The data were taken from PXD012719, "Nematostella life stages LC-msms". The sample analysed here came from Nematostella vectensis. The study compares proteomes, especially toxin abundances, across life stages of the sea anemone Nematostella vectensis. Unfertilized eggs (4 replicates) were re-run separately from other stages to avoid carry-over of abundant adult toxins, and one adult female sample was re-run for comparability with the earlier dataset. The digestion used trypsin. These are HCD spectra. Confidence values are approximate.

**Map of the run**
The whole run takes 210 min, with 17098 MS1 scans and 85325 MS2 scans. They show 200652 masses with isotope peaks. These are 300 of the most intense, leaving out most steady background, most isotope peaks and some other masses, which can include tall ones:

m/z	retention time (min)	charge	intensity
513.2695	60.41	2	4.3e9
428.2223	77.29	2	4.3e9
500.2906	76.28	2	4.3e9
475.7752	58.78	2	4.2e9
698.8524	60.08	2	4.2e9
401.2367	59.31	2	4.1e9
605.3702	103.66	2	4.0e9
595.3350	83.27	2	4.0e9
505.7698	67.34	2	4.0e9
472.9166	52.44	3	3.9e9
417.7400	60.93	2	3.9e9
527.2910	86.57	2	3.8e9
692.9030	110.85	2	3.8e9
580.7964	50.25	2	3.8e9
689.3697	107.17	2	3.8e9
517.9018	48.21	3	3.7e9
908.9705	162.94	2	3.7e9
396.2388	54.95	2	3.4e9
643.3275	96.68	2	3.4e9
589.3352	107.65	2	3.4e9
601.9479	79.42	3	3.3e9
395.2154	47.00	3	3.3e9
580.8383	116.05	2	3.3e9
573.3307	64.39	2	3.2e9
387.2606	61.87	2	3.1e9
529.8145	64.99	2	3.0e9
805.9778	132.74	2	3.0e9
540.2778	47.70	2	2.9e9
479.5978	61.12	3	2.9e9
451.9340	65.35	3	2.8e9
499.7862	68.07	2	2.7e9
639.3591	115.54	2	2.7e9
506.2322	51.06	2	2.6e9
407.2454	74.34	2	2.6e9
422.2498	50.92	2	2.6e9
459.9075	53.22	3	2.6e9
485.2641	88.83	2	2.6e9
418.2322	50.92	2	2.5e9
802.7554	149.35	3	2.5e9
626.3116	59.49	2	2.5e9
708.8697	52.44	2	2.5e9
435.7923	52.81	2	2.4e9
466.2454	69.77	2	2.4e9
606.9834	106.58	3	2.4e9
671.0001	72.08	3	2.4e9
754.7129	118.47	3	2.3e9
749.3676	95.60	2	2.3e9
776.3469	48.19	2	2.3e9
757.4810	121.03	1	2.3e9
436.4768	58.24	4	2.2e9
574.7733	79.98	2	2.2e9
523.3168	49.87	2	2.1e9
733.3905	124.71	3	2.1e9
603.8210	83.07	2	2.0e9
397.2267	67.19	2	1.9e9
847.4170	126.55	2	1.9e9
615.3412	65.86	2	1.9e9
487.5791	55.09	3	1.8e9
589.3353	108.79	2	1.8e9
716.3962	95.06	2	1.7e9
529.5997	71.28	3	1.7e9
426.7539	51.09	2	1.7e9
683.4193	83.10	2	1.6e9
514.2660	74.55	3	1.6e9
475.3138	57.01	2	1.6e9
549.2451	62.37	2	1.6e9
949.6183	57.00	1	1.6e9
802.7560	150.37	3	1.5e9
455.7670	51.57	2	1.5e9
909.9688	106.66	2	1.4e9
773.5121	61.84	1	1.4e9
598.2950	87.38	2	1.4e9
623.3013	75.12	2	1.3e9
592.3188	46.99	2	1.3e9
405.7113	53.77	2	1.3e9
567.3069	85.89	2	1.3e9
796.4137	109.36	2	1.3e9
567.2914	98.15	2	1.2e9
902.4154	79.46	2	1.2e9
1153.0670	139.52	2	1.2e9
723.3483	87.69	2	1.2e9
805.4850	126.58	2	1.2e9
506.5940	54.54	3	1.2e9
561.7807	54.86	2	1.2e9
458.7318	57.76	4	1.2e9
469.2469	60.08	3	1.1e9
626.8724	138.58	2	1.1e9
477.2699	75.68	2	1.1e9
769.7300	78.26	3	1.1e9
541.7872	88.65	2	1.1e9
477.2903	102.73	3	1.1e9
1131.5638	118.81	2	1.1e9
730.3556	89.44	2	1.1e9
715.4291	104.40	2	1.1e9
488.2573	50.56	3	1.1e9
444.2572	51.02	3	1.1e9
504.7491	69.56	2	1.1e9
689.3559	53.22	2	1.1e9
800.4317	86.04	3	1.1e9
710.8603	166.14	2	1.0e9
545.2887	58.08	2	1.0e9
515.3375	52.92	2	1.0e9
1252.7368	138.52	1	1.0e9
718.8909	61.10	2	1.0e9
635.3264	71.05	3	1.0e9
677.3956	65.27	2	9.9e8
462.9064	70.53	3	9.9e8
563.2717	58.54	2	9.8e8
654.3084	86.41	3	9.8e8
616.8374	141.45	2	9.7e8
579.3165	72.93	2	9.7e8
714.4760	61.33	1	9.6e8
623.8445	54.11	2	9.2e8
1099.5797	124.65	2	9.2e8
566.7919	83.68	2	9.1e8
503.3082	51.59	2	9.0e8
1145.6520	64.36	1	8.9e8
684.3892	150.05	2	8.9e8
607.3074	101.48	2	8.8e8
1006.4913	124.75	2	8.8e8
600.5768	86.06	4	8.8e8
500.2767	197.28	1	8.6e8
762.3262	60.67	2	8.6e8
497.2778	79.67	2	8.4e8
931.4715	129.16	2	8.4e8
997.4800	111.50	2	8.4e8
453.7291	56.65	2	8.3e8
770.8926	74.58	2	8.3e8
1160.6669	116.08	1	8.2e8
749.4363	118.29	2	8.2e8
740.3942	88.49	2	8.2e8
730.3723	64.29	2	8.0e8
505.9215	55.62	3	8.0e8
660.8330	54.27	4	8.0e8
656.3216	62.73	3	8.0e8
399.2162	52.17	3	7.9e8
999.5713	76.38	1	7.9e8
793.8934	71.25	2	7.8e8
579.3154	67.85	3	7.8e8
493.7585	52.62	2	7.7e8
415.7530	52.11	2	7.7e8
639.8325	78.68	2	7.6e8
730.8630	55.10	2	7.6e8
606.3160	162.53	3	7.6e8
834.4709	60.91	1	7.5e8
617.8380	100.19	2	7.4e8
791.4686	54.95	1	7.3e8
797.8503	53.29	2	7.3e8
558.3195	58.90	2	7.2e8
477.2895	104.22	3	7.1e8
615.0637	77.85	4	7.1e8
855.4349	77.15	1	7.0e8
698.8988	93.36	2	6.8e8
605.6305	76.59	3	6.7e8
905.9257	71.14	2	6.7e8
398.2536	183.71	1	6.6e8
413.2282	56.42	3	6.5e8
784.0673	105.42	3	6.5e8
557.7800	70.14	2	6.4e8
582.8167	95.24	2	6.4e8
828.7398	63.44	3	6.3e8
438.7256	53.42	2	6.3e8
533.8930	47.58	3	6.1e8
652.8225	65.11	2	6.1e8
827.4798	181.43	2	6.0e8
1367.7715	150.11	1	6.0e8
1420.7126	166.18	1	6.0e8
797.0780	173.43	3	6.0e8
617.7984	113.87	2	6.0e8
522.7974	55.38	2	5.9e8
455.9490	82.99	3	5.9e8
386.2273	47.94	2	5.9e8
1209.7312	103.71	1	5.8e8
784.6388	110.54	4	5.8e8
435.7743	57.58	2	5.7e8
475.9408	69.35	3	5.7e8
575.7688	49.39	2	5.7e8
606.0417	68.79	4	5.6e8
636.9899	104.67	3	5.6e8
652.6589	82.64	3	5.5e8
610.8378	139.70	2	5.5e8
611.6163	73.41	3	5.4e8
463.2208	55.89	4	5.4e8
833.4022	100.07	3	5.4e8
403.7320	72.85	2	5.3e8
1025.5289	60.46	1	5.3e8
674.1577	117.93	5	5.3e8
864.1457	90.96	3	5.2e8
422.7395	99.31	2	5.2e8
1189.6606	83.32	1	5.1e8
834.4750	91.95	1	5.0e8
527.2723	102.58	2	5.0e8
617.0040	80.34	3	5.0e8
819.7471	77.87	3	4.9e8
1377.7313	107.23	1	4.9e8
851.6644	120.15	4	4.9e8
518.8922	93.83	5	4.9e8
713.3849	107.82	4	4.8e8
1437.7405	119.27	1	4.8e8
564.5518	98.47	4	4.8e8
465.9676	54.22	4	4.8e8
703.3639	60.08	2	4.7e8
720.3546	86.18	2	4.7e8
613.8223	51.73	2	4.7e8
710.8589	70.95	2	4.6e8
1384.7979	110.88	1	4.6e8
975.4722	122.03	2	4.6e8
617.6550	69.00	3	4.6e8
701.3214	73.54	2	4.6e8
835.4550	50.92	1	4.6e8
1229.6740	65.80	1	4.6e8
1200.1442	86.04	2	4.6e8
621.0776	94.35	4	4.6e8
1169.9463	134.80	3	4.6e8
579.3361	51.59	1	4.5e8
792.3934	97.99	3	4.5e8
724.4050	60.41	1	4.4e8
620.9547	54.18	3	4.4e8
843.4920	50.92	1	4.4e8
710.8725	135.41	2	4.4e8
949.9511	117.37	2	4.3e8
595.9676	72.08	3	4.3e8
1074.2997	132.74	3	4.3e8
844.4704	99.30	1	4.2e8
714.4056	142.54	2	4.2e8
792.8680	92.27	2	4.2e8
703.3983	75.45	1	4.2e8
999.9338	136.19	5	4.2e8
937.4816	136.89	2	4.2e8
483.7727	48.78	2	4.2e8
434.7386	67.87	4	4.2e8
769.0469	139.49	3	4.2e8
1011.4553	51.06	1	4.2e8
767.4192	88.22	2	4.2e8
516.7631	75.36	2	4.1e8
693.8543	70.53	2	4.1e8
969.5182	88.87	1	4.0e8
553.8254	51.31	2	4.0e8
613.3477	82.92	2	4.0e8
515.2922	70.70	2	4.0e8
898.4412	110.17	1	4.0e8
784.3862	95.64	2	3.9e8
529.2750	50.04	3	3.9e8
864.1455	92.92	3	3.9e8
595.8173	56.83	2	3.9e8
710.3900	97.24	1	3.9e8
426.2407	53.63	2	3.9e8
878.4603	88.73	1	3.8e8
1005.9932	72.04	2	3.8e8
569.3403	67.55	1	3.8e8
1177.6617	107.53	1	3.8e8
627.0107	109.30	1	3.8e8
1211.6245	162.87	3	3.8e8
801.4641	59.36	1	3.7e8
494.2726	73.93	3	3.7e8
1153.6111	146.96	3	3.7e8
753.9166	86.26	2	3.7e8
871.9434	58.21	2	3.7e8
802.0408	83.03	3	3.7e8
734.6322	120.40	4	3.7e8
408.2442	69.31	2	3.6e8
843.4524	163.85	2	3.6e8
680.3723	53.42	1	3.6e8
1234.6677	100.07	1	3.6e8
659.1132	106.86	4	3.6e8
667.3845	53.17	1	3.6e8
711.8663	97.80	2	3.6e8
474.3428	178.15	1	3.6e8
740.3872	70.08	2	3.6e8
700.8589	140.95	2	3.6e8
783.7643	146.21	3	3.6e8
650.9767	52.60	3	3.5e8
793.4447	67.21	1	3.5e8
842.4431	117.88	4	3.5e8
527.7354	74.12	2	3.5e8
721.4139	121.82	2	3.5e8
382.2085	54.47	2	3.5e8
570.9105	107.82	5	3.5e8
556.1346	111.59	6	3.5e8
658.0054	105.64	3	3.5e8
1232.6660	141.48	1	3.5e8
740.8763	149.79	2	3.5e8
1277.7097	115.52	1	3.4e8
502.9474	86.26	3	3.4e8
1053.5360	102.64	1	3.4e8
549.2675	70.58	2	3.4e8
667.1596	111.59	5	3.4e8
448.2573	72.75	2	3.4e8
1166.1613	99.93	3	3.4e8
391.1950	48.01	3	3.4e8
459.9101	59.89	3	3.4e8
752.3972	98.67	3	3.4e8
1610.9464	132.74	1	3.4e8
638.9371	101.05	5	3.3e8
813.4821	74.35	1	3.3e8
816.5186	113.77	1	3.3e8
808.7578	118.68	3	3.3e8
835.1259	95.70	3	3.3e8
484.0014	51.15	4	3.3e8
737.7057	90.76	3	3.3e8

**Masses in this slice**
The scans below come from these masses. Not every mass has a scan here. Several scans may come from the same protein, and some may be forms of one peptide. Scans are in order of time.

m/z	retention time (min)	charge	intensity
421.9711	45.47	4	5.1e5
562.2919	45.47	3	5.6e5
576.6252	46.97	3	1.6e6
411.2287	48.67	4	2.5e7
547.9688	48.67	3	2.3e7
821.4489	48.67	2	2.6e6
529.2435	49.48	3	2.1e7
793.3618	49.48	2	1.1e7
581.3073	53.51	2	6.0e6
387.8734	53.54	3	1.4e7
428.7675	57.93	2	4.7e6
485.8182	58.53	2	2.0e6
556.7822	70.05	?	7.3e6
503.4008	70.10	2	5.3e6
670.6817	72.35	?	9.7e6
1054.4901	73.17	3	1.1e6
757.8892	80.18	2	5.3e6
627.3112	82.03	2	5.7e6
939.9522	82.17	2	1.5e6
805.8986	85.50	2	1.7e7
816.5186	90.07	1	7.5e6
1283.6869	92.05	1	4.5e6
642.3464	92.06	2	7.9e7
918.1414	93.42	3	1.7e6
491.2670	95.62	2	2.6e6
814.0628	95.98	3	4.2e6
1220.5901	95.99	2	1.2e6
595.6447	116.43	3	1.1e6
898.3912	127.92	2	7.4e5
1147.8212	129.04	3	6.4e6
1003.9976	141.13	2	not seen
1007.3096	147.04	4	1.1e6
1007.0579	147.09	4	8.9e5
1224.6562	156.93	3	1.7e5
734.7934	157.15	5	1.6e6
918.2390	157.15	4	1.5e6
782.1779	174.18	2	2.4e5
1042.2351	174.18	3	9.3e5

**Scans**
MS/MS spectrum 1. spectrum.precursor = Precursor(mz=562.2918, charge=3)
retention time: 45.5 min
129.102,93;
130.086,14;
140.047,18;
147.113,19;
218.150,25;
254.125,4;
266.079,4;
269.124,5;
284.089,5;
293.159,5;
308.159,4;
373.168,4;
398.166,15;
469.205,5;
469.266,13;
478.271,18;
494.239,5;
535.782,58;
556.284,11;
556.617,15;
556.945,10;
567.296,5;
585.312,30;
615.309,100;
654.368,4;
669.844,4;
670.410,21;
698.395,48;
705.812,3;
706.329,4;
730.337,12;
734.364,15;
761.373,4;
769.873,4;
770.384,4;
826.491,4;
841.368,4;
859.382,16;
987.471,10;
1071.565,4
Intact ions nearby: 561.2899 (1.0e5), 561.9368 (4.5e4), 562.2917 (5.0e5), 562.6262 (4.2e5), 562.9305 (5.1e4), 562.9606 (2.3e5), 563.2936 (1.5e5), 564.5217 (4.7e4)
Proposed peptide: NRVNTLKEDPGNEAK
Estimated probability: 99%
Assigned peaks: y6 = 615.31, y1-H2O = 129.10, b9^2 = 535.78, b6 = 698.40, b5 = 585.31, y2 = 218.15, y1 = 147.11, b8^2 = 478.27, y8 = 859.38, precursor-NH3^3 = 556.62, b13^2 = 734.36, int PGNE = 398.17, y1-NH3 = 130.09, b8-H2O^2 = 469.27, y7 = 730.34, precursor-H2O^3 = 556.28, y9 = 987.47, y9^2 = 494.24, int PGNEA = 469.21, int PGN = 269.12, b5-H2O = 567.30, b5^2 = 293.16, y6^2 = 308.16, b14^2 = 769.87, b7 = 826.49, b12^2 = 669.84, b14-NH3^2 = 761.37, y8-H2O = 841.37, b2-NH3 = 254.13

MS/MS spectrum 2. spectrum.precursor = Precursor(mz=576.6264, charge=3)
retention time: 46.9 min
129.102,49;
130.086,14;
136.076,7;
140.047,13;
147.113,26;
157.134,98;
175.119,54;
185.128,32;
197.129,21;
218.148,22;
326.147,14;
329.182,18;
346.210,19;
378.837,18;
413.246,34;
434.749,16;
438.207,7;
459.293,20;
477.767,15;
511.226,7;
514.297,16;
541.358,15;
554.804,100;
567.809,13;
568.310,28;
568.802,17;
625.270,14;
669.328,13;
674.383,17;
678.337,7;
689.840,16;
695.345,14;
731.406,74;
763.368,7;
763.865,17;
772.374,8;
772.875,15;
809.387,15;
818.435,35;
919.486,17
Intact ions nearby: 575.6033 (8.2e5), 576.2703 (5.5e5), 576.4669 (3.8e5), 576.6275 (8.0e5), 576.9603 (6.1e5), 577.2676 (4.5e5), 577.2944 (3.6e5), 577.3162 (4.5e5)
Proposed peptide: ALSTHNANTSGSQLQAK
Estimated probability: 99%
Assigned peaks: a2 = 157.13, y7 = 731.41, y1-H2O = 129.10, y8 = 818.44, b2 = 185.13, y1 = 147.11, y2 = 218.15, y4 = 459.29, y3 = 346.21, y3-NH3 = 329.18, y9 = 919.49, y15-NH3^2 = 763.87, y6 = 674.38, b8 = 809.39, int STH = 326.15, y1-NH3 = 130.09, b7 = 695.35, y13-H2O^2 = 669.33, y15^2 = 772.37, y15-H2O^2 = 763.37, y13^2 = 678.34

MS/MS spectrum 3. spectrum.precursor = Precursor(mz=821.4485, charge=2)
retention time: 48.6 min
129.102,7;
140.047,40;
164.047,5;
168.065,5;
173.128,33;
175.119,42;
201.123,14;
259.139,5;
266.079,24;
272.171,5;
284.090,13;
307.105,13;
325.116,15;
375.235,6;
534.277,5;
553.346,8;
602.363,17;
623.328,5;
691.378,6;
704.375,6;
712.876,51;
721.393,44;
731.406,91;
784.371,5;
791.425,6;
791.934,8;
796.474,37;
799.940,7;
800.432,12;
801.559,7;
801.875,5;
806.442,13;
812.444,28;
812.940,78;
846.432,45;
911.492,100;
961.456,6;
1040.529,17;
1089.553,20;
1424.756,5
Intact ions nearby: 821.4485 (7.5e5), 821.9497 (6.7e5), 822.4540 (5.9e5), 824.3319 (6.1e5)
Proposed peptide: SIPVRKDDEVQVTR
Estimated probability: 99%
Assigned peaks: b8 = 911.49, y6 = 731.41, precursor-NH3^2 = 812.94, y12-NH3^2 = 712.88, y7 = 846.43, y12^2 = 721.39, y1 = 175.12, b7 = 796.47, a2 = 173.13, precursor-H2O^2 = 812.44, y9 = 1089.55, y5 = 602.36, b9 = 1040.53, b2 = 201.12, b5 = 553.35, y8 = 961.46, y3 = 375.24, y12-NH3 = 1424.76, y10^2 = 623.33, y2-NH3 = 259.14

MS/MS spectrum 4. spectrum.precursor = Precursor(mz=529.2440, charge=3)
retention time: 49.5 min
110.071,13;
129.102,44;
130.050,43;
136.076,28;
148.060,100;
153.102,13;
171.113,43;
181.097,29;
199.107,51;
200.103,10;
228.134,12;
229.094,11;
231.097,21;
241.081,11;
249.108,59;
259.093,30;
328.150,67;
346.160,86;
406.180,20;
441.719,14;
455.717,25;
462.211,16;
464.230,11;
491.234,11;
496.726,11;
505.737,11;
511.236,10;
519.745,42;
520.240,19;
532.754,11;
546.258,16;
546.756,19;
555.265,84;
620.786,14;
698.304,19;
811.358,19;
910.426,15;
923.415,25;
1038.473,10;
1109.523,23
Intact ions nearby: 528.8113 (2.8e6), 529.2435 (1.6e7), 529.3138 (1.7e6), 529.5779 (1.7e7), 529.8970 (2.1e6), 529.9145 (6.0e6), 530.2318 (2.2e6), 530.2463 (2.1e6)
Proposed peptide: GKHTEEEVQAMPTE
Estimated probability: 99%
Assigned peaks: y1 = 148.06, y3 = 346.16, b10^2 = 555.27, y3-H2O = 328.15, y2 = 249.11, int PT = 199.11, y1-H2O = 130.05, int PT-CO = 171.11, b9^2 = 519.75, int EE = 259.09, int PT-H2O = 181.10, b8^2 = 455.72, b10 = 1109.52, y2-H2O = 231.10, b7^2 = 406.18, b10-NH3^2 = 546.76, b7 = 811.36, b10-H2O^2 = 546.26, b8 = 910.43, b11^2 = 620.79, imm. H = 110.07, int VQ = 228.13, int EE-H2O = 241.08, b9-NH3^2 = 511.24, int QA = 200.10

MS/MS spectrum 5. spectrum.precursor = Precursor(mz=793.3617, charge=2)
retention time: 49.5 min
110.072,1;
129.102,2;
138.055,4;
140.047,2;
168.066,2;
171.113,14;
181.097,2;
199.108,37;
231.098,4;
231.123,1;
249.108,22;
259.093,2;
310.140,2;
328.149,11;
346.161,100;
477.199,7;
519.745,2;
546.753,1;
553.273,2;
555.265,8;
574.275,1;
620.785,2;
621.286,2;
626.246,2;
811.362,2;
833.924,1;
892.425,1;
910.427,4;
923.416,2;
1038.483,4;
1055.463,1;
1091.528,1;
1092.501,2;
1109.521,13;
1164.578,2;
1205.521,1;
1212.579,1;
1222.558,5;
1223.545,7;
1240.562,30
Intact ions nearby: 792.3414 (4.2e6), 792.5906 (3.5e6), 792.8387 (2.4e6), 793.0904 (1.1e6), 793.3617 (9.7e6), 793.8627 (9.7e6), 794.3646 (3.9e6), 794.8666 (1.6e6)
The same neutral mass as scan 4, in a different charge state and at about the same time. Shared peaks include that scan's b7, b8, b9^2, b10, b10^2, b11^2, y2 and y3.
Proposed peptide: GKHTEEEVQAMPTE
Estimated probability: 99%
Assigned peaks: y3 = 346.16, int PT = 199.11, b11 = 1240.56, y2 = 249.11, int PT-CO = 171.11, b10 = 1109.52, y3-H2O = 328.15, b10^2 = 555.27, y4 = 477.20, b11-NH3 = 1223.55, b11-H2O = 1222.56, b9 = 1038.48, y2-H2O = 231.10, b8 = 910.43, b10-NH3 = 1092.50, int PT-H2O = 181.10, b9^2 = 519.75, int EE = 259.09, b7 = 811.36, b5 = 553.27, b11^2 M+1 = 621.29, b11^2 = 620.79, b10-NH3^2 = 546.75, imm. H = 110.07

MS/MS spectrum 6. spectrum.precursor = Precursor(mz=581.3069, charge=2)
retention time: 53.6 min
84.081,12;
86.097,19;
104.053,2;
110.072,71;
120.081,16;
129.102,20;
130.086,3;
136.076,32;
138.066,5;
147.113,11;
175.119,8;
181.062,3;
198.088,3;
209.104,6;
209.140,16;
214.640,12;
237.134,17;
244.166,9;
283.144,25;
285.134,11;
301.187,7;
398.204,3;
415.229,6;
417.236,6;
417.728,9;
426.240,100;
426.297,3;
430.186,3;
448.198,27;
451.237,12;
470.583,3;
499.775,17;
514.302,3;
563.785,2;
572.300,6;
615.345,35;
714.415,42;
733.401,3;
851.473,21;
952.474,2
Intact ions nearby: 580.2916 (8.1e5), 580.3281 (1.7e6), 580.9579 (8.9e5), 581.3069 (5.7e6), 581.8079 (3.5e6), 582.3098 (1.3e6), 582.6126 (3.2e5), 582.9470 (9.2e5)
Proposed peptide: YFHVTVNGPK
Estimated probability: 99%
Assigned peaks: y8^2 = 426.24, imm. H = 110.07, y7 = 714.42, y6 = 615.35, imm. Y = 136.08, b3 = 448.20, a2 = 283.14, y8 = 851.47, y1-H2O = 129.10, int HV = 237.13, y9^2 = 499.78, int HV-CO = 209.14, imm. F = 120.08, imm. K-NH3 = 84.08, int FH = 285.13, y1 = 147.11, y2 = 244.17, y8-NH3^2 = 417.73, y3 = 301.19, precursor-H2O^2 = 572.30, y4 = 415.23, y8-H2O^2 = 417.24, b3-H2O = 430.19, y1-NH3 = 130.09, y4-NH3 = 398.20, y5 = 514.30

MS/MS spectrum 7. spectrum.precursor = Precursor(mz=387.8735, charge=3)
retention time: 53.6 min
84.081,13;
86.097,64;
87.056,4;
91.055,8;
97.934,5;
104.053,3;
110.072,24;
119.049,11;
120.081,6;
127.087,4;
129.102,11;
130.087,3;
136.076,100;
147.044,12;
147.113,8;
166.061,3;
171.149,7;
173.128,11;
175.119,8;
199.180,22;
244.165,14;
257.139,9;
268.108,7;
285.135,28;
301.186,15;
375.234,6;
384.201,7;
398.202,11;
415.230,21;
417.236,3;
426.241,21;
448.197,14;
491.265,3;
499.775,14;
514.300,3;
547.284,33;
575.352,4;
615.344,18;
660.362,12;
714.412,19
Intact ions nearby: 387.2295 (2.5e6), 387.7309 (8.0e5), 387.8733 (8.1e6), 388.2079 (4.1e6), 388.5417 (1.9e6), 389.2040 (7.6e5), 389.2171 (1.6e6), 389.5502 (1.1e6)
Same neutral mass as scan 6, at another charge and at about the same time. Shared peaks include that scan's y2, y3, y4, y5, y6, y7, y8^2 and y9^2.
Proposed peptide: YFHVTVNGPK
Estimated probability: 99%
Assigned peaks: imm. Y = 136.08, int FH = 285.14, imm. H = 110.07, y8^2 = 426.24, y4 = 415.23, y7 = 714.41, y6 = 615.34, y3 = 301.19, y2 = 244.17, b3 = 448.20, y9^2 = 499.78, imm. K-NH3 = 84.08, y4-NH3 = 398.20, y1-H2O = 129.10, int FH-CO = 257.14, y1 = 147.11, int FHV = 384.20, imm. F = 120.08, imm. N = 87.06, y8-H2O^2 = 417.24, y9-NH3^2 = 491.27, y1-NH3 = 130.09, y5 = 514.30

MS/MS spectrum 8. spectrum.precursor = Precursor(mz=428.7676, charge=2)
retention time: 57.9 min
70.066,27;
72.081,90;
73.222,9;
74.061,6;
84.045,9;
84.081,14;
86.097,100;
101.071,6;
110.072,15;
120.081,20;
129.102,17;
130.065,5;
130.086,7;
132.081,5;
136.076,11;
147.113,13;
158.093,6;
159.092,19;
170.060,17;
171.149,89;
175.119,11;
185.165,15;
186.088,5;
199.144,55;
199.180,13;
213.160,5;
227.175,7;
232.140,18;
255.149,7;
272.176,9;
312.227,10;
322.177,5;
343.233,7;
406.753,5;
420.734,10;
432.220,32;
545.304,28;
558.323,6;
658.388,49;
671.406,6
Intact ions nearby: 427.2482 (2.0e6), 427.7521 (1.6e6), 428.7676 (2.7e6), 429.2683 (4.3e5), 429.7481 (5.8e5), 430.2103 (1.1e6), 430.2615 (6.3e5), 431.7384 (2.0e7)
Proposed peptide: VVLELAGR
Estimated probability: 45%
Assigned peaks: imm. L/I = 86.10, imm. V = 72.08, a2 = 171.15, b2 = 199.14, y6 = 658.39, y5 = 545.30, y2 = 232.14, int VL-CO = 185.17, y1 = 175.12, b3 = 312.23, imm. E-H2O = 84.05, y1-NH3 = 158.09, int VL = 213.16

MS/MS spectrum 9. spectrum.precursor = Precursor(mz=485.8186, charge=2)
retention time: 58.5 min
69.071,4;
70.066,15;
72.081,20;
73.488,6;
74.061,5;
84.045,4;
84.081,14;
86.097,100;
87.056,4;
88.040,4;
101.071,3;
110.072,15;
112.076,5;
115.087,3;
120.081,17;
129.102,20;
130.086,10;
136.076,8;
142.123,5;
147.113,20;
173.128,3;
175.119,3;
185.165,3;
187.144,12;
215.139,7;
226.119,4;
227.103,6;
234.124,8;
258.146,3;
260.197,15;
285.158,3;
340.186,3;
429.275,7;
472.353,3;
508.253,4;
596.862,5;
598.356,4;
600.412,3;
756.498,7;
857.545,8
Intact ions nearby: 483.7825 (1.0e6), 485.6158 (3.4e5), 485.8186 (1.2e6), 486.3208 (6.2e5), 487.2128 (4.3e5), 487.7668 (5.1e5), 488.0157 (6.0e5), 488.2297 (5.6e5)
Proposed peptide: not identified

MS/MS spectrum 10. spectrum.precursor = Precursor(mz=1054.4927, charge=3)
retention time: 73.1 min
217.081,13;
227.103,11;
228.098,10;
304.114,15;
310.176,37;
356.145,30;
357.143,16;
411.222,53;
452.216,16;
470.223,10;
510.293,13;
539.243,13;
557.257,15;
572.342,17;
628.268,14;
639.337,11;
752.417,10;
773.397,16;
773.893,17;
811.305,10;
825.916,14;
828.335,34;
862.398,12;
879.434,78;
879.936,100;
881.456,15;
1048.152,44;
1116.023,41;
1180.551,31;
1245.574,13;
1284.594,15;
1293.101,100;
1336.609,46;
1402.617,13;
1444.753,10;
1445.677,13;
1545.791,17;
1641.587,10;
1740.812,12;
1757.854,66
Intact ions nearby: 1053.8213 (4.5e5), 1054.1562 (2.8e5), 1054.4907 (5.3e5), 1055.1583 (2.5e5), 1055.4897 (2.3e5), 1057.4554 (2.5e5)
Proposed peptide: IGTSESPEEGSQAEPDTGSQYKEIEVTYK selected as M+2
Estimated probability: 90%
Assigned peaks: y15^2 M+1 = 879.94, y23^2 = 1293.10, y15^2 = 879.43, y15 = 1757.85, y3 = 411.22, y24^2 = 1336.61, precursor-NH3^3 = 1048.15, y2 = 310.18, int PEE = 356.15, y13^2 M+1 = 773.89, y13 = 1545.79, y13^2 = 773.40, y7 = 881.46, b6-H2O = 557.26, y23-NH3^2 = 1284.59, int SES = 304.11, int SE = 217.08, y4 = 510.29, b14 = 1402.62, y15-NH3 = 1740.81, y5 = 639.34, int PE = 227.10, b5-H2O = 470.22, y12 = 1444.75, y6 = 752.42

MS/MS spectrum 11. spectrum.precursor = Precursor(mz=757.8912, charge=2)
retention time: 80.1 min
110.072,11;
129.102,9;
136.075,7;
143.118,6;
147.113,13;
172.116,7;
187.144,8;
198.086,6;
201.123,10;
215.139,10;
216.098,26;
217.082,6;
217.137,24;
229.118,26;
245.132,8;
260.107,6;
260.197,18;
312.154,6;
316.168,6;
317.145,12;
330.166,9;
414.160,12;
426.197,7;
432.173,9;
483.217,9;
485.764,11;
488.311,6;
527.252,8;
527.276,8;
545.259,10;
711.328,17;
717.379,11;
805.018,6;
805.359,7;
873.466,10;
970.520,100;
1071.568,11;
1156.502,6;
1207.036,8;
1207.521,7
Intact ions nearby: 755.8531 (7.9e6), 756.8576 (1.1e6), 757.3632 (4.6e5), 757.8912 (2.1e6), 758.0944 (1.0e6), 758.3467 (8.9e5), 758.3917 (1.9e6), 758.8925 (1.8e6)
Proposed peptide: IDTNTPGVNDLDLK
Estimated probability: 75%
Assigned peaks: y9 = 970.52, b2 = 229.12, int TN = 216.10, y2 = 260.20, y1 = 147.11, int TNT = 317.15, y6 = 717.38, y10 = 1071.57, y9^2 = 485.76, y8 = 873.47, b5 = 545.26, a2 = 201.12, int DTNT = 432.17, int PGVND = 483.22, y1-H2O = 129.10, b3 = 330.17, b4-H2O = 426.20, y4 = 488.31, int DT = 217.08, b3-H2O = 312.15, int TN-H2O = 198.09

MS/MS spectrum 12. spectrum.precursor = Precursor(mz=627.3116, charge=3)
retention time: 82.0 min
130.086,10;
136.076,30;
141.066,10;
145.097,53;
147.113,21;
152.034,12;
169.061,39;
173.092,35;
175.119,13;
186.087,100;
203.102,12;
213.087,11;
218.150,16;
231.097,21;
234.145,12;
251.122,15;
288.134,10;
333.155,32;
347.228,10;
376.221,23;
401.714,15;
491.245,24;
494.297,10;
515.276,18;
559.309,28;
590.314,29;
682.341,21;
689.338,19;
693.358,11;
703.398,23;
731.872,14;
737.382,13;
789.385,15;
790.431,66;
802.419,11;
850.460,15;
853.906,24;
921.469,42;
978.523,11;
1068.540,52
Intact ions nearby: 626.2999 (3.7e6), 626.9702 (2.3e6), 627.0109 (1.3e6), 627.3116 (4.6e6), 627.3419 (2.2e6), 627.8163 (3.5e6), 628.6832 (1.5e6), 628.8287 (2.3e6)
Proposed peptide: TAEDVGFDKEDIPDLSK selected as M+1
Estimated probability: 90%
Assigned peaks: a2 = 145.10, b2 = 173.09, y5 = 559.31, y15^2 = 853.91, y12^2 = 682.34, y1 = 147.11, y14^2 = 789.39, y13^2 = 731.87, y2 = 234.15, y1-NH3 = 130.09, y3 = 347.23

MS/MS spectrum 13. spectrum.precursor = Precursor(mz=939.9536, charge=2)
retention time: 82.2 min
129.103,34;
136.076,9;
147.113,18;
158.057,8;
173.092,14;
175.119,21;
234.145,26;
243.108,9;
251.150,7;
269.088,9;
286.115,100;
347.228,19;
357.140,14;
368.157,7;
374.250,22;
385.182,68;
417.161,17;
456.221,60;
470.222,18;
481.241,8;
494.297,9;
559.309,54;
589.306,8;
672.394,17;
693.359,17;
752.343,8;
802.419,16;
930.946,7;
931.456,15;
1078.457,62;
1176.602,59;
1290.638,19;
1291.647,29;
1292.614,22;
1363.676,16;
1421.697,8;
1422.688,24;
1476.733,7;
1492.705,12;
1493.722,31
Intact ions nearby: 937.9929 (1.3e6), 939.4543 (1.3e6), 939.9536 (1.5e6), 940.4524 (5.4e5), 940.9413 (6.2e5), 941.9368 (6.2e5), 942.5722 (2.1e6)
Proposed peptide: TAEDVGFDKEDIPDLSK
Estimated probability: 99%
Assigned peaks: y5 = 559.31, y1-H2O = 129.10, y2 = 234.15, y3 = 347.23, y1 = 147.11, b4 = 417.16, y6 = 672.39, y12 = 1363.68, precursor-H2O^2 M+1 = 931.46, b2 = 173.09, precursor-H2O^2 = 930.95

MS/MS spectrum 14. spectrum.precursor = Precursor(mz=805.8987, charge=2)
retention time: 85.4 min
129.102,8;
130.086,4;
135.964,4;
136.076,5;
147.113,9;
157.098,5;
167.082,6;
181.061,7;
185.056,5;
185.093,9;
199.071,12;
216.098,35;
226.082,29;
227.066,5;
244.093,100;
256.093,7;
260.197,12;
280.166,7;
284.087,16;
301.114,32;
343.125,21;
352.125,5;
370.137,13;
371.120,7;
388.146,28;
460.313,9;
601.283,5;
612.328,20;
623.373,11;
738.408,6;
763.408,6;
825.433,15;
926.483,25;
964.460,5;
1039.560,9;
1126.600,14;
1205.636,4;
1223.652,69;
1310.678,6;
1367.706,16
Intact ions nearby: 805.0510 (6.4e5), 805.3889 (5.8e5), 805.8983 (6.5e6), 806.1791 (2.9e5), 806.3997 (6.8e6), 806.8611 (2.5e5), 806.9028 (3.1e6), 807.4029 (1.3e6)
Proposed peptide: NEGSPSLTSDYSILK
Estimated probability: 99%
Assigned peaks: b2 = 244.09, y11 = 1223.65, a2 = 216.10, b3 = 301.11, b2-H2O = 226.08, b4 = 388.15, y8 = 926.48, y11^2 = 612.33, y13 = 1367.71, b3-NH3 = 284.09, y7 = 825.43, y10 = 1126.60, b4-H2O = 370.14, y2 = 260.20, y5 = 623.37, y4 = 460.31, y9 = 1039.56, int SP = 185.09, y1 = 147.11, y1-H2O = 129.10, b4-NH3 = 371.12, y12 = 1310.68, y6 = 738.41, int SP-H2O = 167.08, b2-NH3 = 227.07, imm. Y = 136.08, int SP-CO = 157.10, int PSLTSD = 601.28, y11-H2O = 1205.64, y1-NH3 = 130.09

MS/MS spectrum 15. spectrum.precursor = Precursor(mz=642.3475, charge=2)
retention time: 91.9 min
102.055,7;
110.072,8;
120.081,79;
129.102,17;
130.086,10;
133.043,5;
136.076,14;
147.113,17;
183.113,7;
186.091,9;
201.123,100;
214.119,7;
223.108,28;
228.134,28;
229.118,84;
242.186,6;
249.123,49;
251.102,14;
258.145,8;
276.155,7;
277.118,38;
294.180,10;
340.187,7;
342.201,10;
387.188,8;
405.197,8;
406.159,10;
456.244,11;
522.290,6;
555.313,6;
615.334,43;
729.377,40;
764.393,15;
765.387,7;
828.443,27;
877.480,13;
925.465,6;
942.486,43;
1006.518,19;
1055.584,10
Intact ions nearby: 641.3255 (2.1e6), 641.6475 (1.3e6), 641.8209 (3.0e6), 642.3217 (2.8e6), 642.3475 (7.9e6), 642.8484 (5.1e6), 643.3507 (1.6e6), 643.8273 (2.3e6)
Proposed peptide: DLLNVNPIEEK
Estimated probability: 99%
Assigned peaks: a2 = 201.12, b2 = 229.12, y5 = 615.33, y8 = 942.49, y6 = 729.38, int LN = 228.13, y7 = 828.44, y1-H2O = 129.10, y1 = 147.11, b4 = 456.24, b3 = 342.20, y9 = 1055.58, y1-NH3 = 130.09, y2-H2O = 258.15, y3 = 405.20, y3-H2O = 387.19, int PIE = 340.19, y2 = 276.16, int NV = 214.12, imm. E = 102.06, b5 = 555.31, y8-NH3 = 925.47

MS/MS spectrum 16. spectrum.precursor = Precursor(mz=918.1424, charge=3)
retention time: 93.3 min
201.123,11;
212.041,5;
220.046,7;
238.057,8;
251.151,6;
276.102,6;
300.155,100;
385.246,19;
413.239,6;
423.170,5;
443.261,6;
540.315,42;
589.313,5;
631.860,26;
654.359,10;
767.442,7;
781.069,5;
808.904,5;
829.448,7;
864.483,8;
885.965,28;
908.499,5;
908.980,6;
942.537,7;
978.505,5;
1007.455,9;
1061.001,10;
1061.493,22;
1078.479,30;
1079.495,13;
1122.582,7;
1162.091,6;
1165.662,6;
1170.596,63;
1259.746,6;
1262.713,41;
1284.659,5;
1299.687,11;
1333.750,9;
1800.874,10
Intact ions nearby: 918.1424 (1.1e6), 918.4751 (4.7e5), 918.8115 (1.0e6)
Proposed peptide: unassigned

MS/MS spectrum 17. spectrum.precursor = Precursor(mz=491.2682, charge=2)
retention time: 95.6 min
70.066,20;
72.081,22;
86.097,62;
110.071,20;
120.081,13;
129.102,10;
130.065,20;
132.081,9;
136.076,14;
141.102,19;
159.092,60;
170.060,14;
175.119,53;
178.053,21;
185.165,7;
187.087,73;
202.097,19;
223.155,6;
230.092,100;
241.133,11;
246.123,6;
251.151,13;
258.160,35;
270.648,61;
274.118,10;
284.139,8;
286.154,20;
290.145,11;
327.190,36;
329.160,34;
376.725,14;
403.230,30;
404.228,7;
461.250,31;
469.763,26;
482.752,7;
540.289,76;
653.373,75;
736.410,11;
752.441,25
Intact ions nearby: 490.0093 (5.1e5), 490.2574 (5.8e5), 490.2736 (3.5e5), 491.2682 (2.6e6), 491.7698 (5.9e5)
Proposed peptide: [Carbamyl]-WVIHIDR
Estimated probability: 90%
Assigned peaks: b1 = 230.09, y4 = 540.29, y5 = 653.37, imm. L/I = 86.10, y4^2 = 270.65, imm. W = 159.09, y1 = 175.12, y5^2 = 327.19, b2 = 329.16, y3 = 403.23, y6 = 752.44, imm. V = 72.08, imm. H = 110.07, a1 = 202.10, y6^2 = 376.73, int IH = 251.15, y2 = 290.15, precursor-NH3^2 = 482.75, int IH-CO = 223.16

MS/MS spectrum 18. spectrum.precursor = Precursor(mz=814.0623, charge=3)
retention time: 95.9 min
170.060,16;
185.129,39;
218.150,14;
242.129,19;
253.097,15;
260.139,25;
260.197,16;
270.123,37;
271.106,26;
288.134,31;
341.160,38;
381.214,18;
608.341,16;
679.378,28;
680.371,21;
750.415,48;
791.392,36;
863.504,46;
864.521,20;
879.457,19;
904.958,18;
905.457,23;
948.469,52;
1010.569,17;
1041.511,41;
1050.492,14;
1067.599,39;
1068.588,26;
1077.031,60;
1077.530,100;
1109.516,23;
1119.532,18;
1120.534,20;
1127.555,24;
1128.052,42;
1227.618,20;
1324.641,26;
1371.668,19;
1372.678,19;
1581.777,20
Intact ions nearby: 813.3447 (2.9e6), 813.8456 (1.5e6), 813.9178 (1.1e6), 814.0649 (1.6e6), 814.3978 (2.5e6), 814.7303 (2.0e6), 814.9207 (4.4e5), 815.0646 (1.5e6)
Proposed peptide: WTAWSNLGSISKDDAQEQYIK
Estimated probability: 99%
Assigned peaks: y19^2 M+1 = 1077.53, y19^2 = 1077.03, y17^2 = 948.47, y20^2 M+1 = 1128.05, y18^2 = 1041.51, b3-H2O = 341.16, b2-H2O = 270.12, y14^2 = 791.39, b2 = 288.13, y11 = 1324.64, a2 = 260.14, y20^2 = 1127.56, y16^2 M+1 = 905.46, y9 = 1109.52, y14 = 1581.78, y7 = 879.46, y16^2 = 904.96, y2 = 260.20

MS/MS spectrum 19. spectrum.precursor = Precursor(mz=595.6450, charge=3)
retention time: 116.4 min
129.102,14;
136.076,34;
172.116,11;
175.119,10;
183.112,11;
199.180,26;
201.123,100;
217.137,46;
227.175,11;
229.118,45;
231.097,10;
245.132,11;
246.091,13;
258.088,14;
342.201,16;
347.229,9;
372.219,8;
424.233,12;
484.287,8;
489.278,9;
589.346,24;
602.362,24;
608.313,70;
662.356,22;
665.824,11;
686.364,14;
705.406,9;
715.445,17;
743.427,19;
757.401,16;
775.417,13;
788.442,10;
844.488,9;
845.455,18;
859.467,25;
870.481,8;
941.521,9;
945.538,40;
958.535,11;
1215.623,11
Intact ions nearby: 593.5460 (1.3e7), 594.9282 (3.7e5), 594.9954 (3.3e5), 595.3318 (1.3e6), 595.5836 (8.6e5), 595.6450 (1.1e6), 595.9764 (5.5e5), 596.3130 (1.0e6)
Proposed peptide: DLLLDPC[Carbamidomethyl]VFEVHSLK
Estimated probability: 99%
Assigned peaks: a2 = 201.12, y10^2 = 608.31, b2 = 229.12, y7 = 859.47, b3 = 342.20, y1-H2O = 129.10, y8 = 958.54, y10 = 1215.62, y11^2 = 665.82, y3 = 347.23, y4 = 484.29
Probably co-isolated: MITEIITNVR (2+, m/z 595.34): y1 = 175.12, b2 = 245.13, y4 = 489.28, y5 = 602.36, y6 = 715.45, y7 = 844.49, y8 = 945.54

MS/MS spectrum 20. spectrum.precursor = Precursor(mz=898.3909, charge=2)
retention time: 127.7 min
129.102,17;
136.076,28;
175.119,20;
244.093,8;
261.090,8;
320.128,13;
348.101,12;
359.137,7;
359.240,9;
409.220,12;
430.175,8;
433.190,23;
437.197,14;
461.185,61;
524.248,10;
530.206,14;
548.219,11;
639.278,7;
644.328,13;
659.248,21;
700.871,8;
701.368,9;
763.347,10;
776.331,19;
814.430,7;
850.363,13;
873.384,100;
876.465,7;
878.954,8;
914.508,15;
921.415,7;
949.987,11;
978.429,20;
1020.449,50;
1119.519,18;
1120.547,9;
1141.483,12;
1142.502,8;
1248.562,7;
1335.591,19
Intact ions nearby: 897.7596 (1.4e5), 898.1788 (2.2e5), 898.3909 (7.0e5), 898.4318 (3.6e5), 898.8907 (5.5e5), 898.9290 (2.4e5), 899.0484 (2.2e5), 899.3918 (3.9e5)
Proposed peptide: C[Pyro-carbamidomethyl]GFISEVFPHDDFSR
Estimated probability: 70%
Assigned peaks: y7 = 873.38, b4 = 461.19, b9 = 1020.45, a4 = 433.19, b6-H2O = 659.25, y1 = 175.12, b7 = 776.33, y11 = 1335.59, y9 = 1119.52, y7^2 = 437.20, b5-H2O = 530.21, b3 = 348.10, y3 = 409.22, b5 = 548.22, y4 = 524.25, y10 = 1248.56, y5 = 639.28

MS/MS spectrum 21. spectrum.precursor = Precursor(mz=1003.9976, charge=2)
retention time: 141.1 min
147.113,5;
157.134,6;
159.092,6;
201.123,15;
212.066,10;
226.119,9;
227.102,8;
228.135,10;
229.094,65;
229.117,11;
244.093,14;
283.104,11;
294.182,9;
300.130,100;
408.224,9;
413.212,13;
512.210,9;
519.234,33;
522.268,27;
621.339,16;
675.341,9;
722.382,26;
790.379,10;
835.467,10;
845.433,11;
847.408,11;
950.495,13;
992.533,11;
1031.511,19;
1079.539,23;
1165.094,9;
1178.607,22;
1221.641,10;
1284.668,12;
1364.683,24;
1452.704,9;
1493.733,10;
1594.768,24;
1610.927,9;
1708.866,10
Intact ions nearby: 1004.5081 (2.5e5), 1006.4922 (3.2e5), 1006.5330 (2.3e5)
Proposed peptide: NNAITEWVEDITVNNFK
Estimated probability: 99%
Assigned peaks: b3 = 300.13, b2 = 229.09, y4 = 522.27, y6 = 722.38, y11 = 1364.68, y13 = 1594.77, y9 = 1079.54, y10 = 1178.61, y5 = 621.34, int TV = 201.12, y8 = 950.50, b4 = 413.21, y14-H2O^2 = 845.43, b3-NH3 = 283.10, int VE = 229.12, y7 = 835.47, b2-NH3 = 212.07, y12 = 1493.73, y2 = 294.18, y3 = 408.22, imm. W = 159.09, y1 = 147.11

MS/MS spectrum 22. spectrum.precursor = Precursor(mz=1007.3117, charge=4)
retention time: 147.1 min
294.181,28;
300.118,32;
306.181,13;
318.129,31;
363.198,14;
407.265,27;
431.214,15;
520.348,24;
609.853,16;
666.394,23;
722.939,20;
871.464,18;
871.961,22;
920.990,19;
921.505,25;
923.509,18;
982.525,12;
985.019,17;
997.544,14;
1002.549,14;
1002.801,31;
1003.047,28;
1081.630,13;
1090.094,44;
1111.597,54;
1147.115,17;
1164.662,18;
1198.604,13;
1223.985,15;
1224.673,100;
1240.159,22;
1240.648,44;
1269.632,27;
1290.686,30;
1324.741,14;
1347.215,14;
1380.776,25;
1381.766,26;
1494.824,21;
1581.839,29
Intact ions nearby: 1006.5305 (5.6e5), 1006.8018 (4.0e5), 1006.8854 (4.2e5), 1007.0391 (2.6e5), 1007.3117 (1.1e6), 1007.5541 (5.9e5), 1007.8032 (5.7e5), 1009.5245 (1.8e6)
Proposed peptide: IIKHSFEIIHLLTGENPLQVLVNAIINSGPREDSTR selected as M+2
Estimated probability: 90%
Assigned peaks: y20^2 = 1090.09, precursor-NH3^4 M+1 = 1002.80, y24^2 = 1290.69, precursor-NH3^4 M+2 = 1003.05, b11^2 = 666.39, y23^2 = 1240.16, y16^2 M+1 = 871.96, b12^2 = 722.94, y17^2 = 920.99, b16^2 = 923.51, y16^2 = 871.46, y18^2 = 985.02, y21^2 = 1147.12, b10^2 = 609.85, y33^3 = 1223.99, y25^2 = 1347.22, y3 = 363.20, precursor-NH3^4 = 1002.55, b9 = 1081.63

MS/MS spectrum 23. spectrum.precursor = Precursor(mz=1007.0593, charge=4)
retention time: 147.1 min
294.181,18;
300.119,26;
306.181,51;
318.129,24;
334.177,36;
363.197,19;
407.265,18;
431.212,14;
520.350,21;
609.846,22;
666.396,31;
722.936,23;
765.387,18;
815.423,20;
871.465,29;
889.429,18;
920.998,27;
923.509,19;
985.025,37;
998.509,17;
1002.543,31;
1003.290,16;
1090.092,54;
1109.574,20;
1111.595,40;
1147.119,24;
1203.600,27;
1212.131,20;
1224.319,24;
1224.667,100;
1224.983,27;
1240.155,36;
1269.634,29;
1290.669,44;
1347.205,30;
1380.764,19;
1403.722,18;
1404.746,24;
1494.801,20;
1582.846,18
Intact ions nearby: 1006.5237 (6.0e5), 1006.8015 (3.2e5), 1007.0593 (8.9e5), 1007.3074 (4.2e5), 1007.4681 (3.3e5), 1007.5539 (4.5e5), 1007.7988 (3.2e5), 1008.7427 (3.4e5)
Proposed peptide: IIKHSFEIIHLLTGENPLQVLVNAIINSGPREDSTR selected as M+1
Estimated probability: 90%
Assigned peaks: y20^2 = 1090.09, y24^2 = 1290.67, y18^2 = 985.03, y23^2 = 1240.16, precursor-NH3^4 = 1002.54, b11^2 = 666.40, y25^2 = 1347.21, y16^2 = 871.47, y17^2 = 921.00, y21^2 = 1147.12, b12^2 = 722.94, b10^2 = 609.85, b16^2 = 923.51, y3 = 363.20, y14^2 = 765.39

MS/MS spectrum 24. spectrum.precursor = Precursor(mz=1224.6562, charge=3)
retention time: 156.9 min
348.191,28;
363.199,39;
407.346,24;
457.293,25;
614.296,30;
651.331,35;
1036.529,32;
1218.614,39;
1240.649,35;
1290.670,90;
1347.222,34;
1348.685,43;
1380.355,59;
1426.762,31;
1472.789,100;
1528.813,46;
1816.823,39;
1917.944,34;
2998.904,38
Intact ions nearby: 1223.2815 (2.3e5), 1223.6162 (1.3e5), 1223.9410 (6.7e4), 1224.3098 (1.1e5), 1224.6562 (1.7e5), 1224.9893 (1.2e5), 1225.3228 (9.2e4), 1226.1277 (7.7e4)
Proposed peptide: HSFEIIHLLTGENPLQVLVNAIINSGPREDSTR selected as M+2
Estimated probability: 60%
Assigned peaks: y24^2 = 1290.67, y28^2 = 1528.81, y3 = 363.20, y25^2 = 1347.22, b5 = 614.30

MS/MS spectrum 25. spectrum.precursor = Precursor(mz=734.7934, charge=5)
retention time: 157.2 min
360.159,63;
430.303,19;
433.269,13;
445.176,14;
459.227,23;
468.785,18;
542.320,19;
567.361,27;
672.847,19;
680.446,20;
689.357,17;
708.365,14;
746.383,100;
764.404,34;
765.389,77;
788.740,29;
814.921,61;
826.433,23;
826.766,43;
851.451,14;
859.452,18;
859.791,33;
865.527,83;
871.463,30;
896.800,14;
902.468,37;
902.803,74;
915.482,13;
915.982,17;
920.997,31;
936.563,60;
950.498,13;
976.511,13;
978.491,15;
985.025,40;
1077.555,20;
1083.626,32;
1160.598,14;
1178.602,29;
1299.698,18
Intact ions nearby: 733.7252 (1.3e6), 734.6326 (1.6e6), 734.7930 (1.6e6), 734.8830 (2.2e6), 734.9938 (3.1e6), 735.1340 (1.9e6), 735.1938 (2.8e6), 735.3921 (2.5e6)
Proposed peptide: HSFEIIHLLTGENPLQVLVNAIINSGPREDSTR
Estimated probability: 90%
Assigned peaks: b13^2 = 746.38, y14^2 = 765.39, y15^2 = 814.92, y18^2 = 985.03, y17^2 = 921.00, y16^2 = 871.46, y8^2 = 459.23, y12^2 = 672.85, b12^2 = 689.36, b16^2 M+1 = 915.98, y13^2 = 708.37, b15^2 = 851.45, b16^2 = 915.48, y18-NH3^2 = 976.51
Probably co-isolated: MVEVLAEEAHVVTPMSEFAGQIHAIVK (4+, m/z 734.63): b3 = 360.16, y4 = 430.30, y5 = 567.36, y6 = 680.45, y8 = 865.53, y9 = 936.56, y10 = 1083.63, y12 = 1299.70

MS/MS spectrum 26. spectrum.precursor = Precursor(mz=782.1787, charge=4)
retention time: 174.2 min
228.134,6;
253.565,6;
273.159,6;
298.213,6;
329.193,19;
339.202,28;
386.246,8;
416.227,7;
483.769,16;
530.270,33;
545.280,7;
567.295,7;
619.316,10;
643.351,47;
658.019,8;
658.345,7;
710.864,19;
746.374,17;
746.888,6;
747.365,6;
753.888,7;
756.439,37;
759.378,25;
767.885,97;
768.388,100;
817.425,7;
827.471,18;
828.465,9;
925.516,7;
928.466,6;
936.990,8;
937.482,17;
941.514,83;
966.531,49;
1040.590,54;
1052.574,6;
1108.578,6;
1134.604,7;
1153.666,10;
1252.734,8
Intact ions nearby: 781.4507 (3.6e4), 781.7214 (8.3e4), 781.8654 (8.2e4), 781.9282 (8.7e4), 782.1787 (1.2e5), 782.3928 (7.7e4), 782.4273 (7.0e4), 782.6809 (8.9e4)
Proposed peptide: HSFE[Carboxy]IIHLLTGENPLQVLVNAIINSGPR
Estimated probability: 25%
Close rivals: HSFEIIHLLTGE[Carboxy]NPLQVLVNAIINSGPR (5%)
These differ only in where the modification sits.
Assigned peaks for the first candidate: b13^2 = 768.39, y9 = 941.51, y10 = 1040.59, y6 = 643.35, y7 = 756.44, y5 = 530.27, int PLQ = 339.20, b13-H2O^2 = 759.38, y3 = 329.19, y8 = 827.47, b16^2 = 937.48, y11 = 1153.67, y12 = 1252.73, b9 = 1134.60, b17^3 = 658.35, y4 = 416.23, b16-H2O^2 = 928.47, int QV = 228.13, int AII = 298.21

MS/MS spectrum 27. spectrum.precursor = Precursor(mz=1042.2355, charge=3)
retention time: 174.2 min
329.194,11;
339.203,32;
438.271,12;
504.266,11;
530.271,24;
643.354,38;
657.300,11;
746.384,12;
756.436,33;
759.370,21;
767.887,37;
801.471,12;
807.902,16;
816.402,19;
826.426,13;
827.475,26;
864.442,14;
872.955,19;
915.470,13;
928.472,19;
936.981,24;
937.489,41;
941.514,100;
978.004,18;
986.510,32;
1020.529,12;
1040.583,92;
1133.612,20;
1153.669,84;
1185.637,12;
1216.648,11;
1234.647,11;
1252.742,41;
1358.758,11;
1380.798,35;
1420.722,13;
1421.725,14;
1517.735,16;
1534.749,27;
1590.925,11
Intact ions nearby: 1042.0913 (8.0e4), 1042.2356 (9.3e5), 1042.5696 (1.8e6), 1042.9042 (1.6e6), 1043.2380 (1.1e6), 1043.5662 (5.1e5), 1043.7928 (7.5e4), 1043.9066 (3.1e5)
Proposed peptide: unknown

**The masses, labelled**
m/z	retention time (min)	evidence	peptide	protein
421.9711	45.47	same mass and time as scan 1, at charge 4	NRVNTLKEDPGNEAK	Delta(3),Delta(2)-enoyl-CoA isomerase (A7SWU2)
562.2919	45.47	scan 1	NRVNTLKEDPGNEAK	Delta(3),Delta(2)-enoyl-CoA isomerase (A7SWU2)
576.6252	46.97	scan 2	ALSTHNANTSGSQLQAK	Uncharacterized protein (A7SGE5)
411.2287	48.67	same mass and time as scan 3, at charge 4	SIPVRKDDEVQVTR	KOW domain-containing protein (A7RGT2)
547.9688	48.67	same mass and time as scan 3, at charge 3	SIPVRKDDEVQVTR	KOW domain-containing protein (A7RGT2)
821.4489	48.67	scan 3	SIPVRKDDEVQVTR	KOW domain-containing protein (A7RGT2)
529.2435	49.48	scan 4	GKHTEEEVQAMPTE	KOW domain-containing protein (A7RGT2)
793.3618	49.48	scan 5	GKHTEEEVQAMPTE	KOW domain-containing protein (A7RGT2)
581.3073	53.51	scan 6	YFHVTVNGPK	UBC core domain-containing protein (A7S6Q0)
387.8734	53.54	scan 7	YFHVTVNGPK	UBC core domain-containing protein (A7S6Q0)
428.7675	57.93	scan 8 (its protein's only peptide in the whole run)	VVLELAGR (only a guess)	DED domain-containing protein (A7SWS8), if the peptide is right (rests on one peptide)
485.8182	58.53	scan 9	not assigned	-
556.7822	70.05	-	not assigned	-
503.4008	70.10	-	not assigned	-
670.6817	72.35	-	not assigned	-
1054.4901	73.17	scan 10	IGTSESPEEGSQAEPDTGSQYKEIEVTYK selected as M+2	Delta(3),Delta(2)-enoyl-CoA isomerase (A7SWU2)
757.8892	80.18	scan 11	IDTNTPGVNDLDLK (uncertain)	-
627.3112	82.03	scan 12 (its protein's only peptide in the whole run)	TAEDVGFDKEDIPDLSK selected as M+1	ENTH domain-containing protein (A7SS13) (rests on one peptide)
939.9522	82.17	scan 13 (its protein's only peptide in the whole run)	TAEDVGFDKEDIPDLSK	ENTH domain-containing protein (A7SS13) (rests on one peptide)
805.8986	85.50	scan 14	NEGSPSLTSDYSILK	Fibrinogen C-terminal domain-containing protein (A7RL84)
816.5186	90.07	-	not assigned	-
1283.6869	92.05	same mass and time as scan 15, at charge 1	DLLNVNPIEEK	40S ribosomal protein S27 (A7S494)
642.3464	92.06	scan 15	DLLNVNPIEEK	40S ribosomal protein S27 (A7S494)
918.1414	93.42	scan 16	not assigned	-
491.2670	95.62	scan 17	[Carbamyl]-WVIHIDR	KOW domain-containing protein (A7RGT2)
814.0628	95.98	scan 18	WTAWSNLGSISKDDAQEQYIK	Delta(3),Delta(2)-enoyl-CoA isomerase (A7SWU2)
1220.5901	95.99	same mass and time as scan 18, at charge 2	WTAWSNLGSISKDDAQEQYIK	Delta(3),Delta(2)-enoyl-CoA isomerase (A7SWU2)
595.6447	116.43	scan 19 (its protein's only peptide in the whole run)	DLLLDPC[Carbamidomethyl]VFEVHSLK	Nuclear receptor-binding protein homolog (A7SJJ9) (rests on one peptide)
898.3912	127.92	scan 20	C[Pyro-carbamidomethyl]GFISEVFPHDDFSR (uncertain)	Delta(3),Delta(2)-enoyl-CoA isomerase (A7SWU2), if the peptide is right
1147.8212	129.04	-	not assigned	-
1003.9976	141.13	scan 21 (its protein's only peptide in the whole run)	NNAITEWVEDITVNNFK	Kazal-like domain-containing protein (A7RGA2) (rests on one peptide)
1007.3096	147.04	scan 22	IIKHSFEIIHLLTGENPLQVLVNAIINSGPREDSTR selected as M+2	Small ribosomal subunit protein uS7 domain-containing protein (A7RMZ3)
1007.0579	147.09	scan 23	IIKHSFEIIHLLTGENPLQVLVNAIINSGPREDSTR selected as M+1	Small ribosomal subunit protein uS7 domain-containing protein (A7RMZ3)
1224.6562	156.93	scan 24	HSFEIIHLLTGENPLQVLVNAIINSGPREDSTR selected as M+2 (uncertain)	Small ribosomal subunit protein uS7 domain-containing protein (A7RMZ3), if the peptide is right
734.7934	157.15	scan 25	HSFEIIHLLTGENPLQVLVNAIINSGPREDSTR	Small ribosomal subunit protein uS7 domain-containing protein (A7RMZ3)
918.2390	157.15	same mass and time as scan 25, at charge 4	HSFEIIHLLTGENPLQVLVNAIINSGPREDSTR	Small ribosomal subunit protein uS7 domain-containing protein (A7RMZ3)
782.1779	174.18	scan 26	HSFE[Carboxy]IIHLLTGENPLQVLVNAIINSGPR (only a guess)	Small ribosomal subunit protein uS7 domain-containing protein (A7RMZ3), if the peptide is right
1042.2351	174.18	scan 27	not assigned	-

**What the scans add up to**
- Scans 1, 10 and 18: 3 peptides of Delta(3),Delta(2)-enoyl-CoA isomerase (NEMVEDRAFT_v1g194333, A7SWU2). These scans cover residues 44-58, 89-109 and 118-146 of its 393 residues. Scan 20 may belong here too.
- Scans 3, 4, 5 and 17: 3 peptides of KOW domain-containing protein (NEMVEDRAFT_v1g236320, A7RGT2). These scans cover residues 46-59, 78-84 and 131-144 of its 144 residues.
- Scans 22, 23 and 25: 2 peptides of Small ribosomal subunit protein uS7 domain-containing protein (NEMVEDRAFT_v1g160743, A7RMZ3). These scans cover residues 97-132 of its 209 residues. Scans 24 and 26 may belong here too.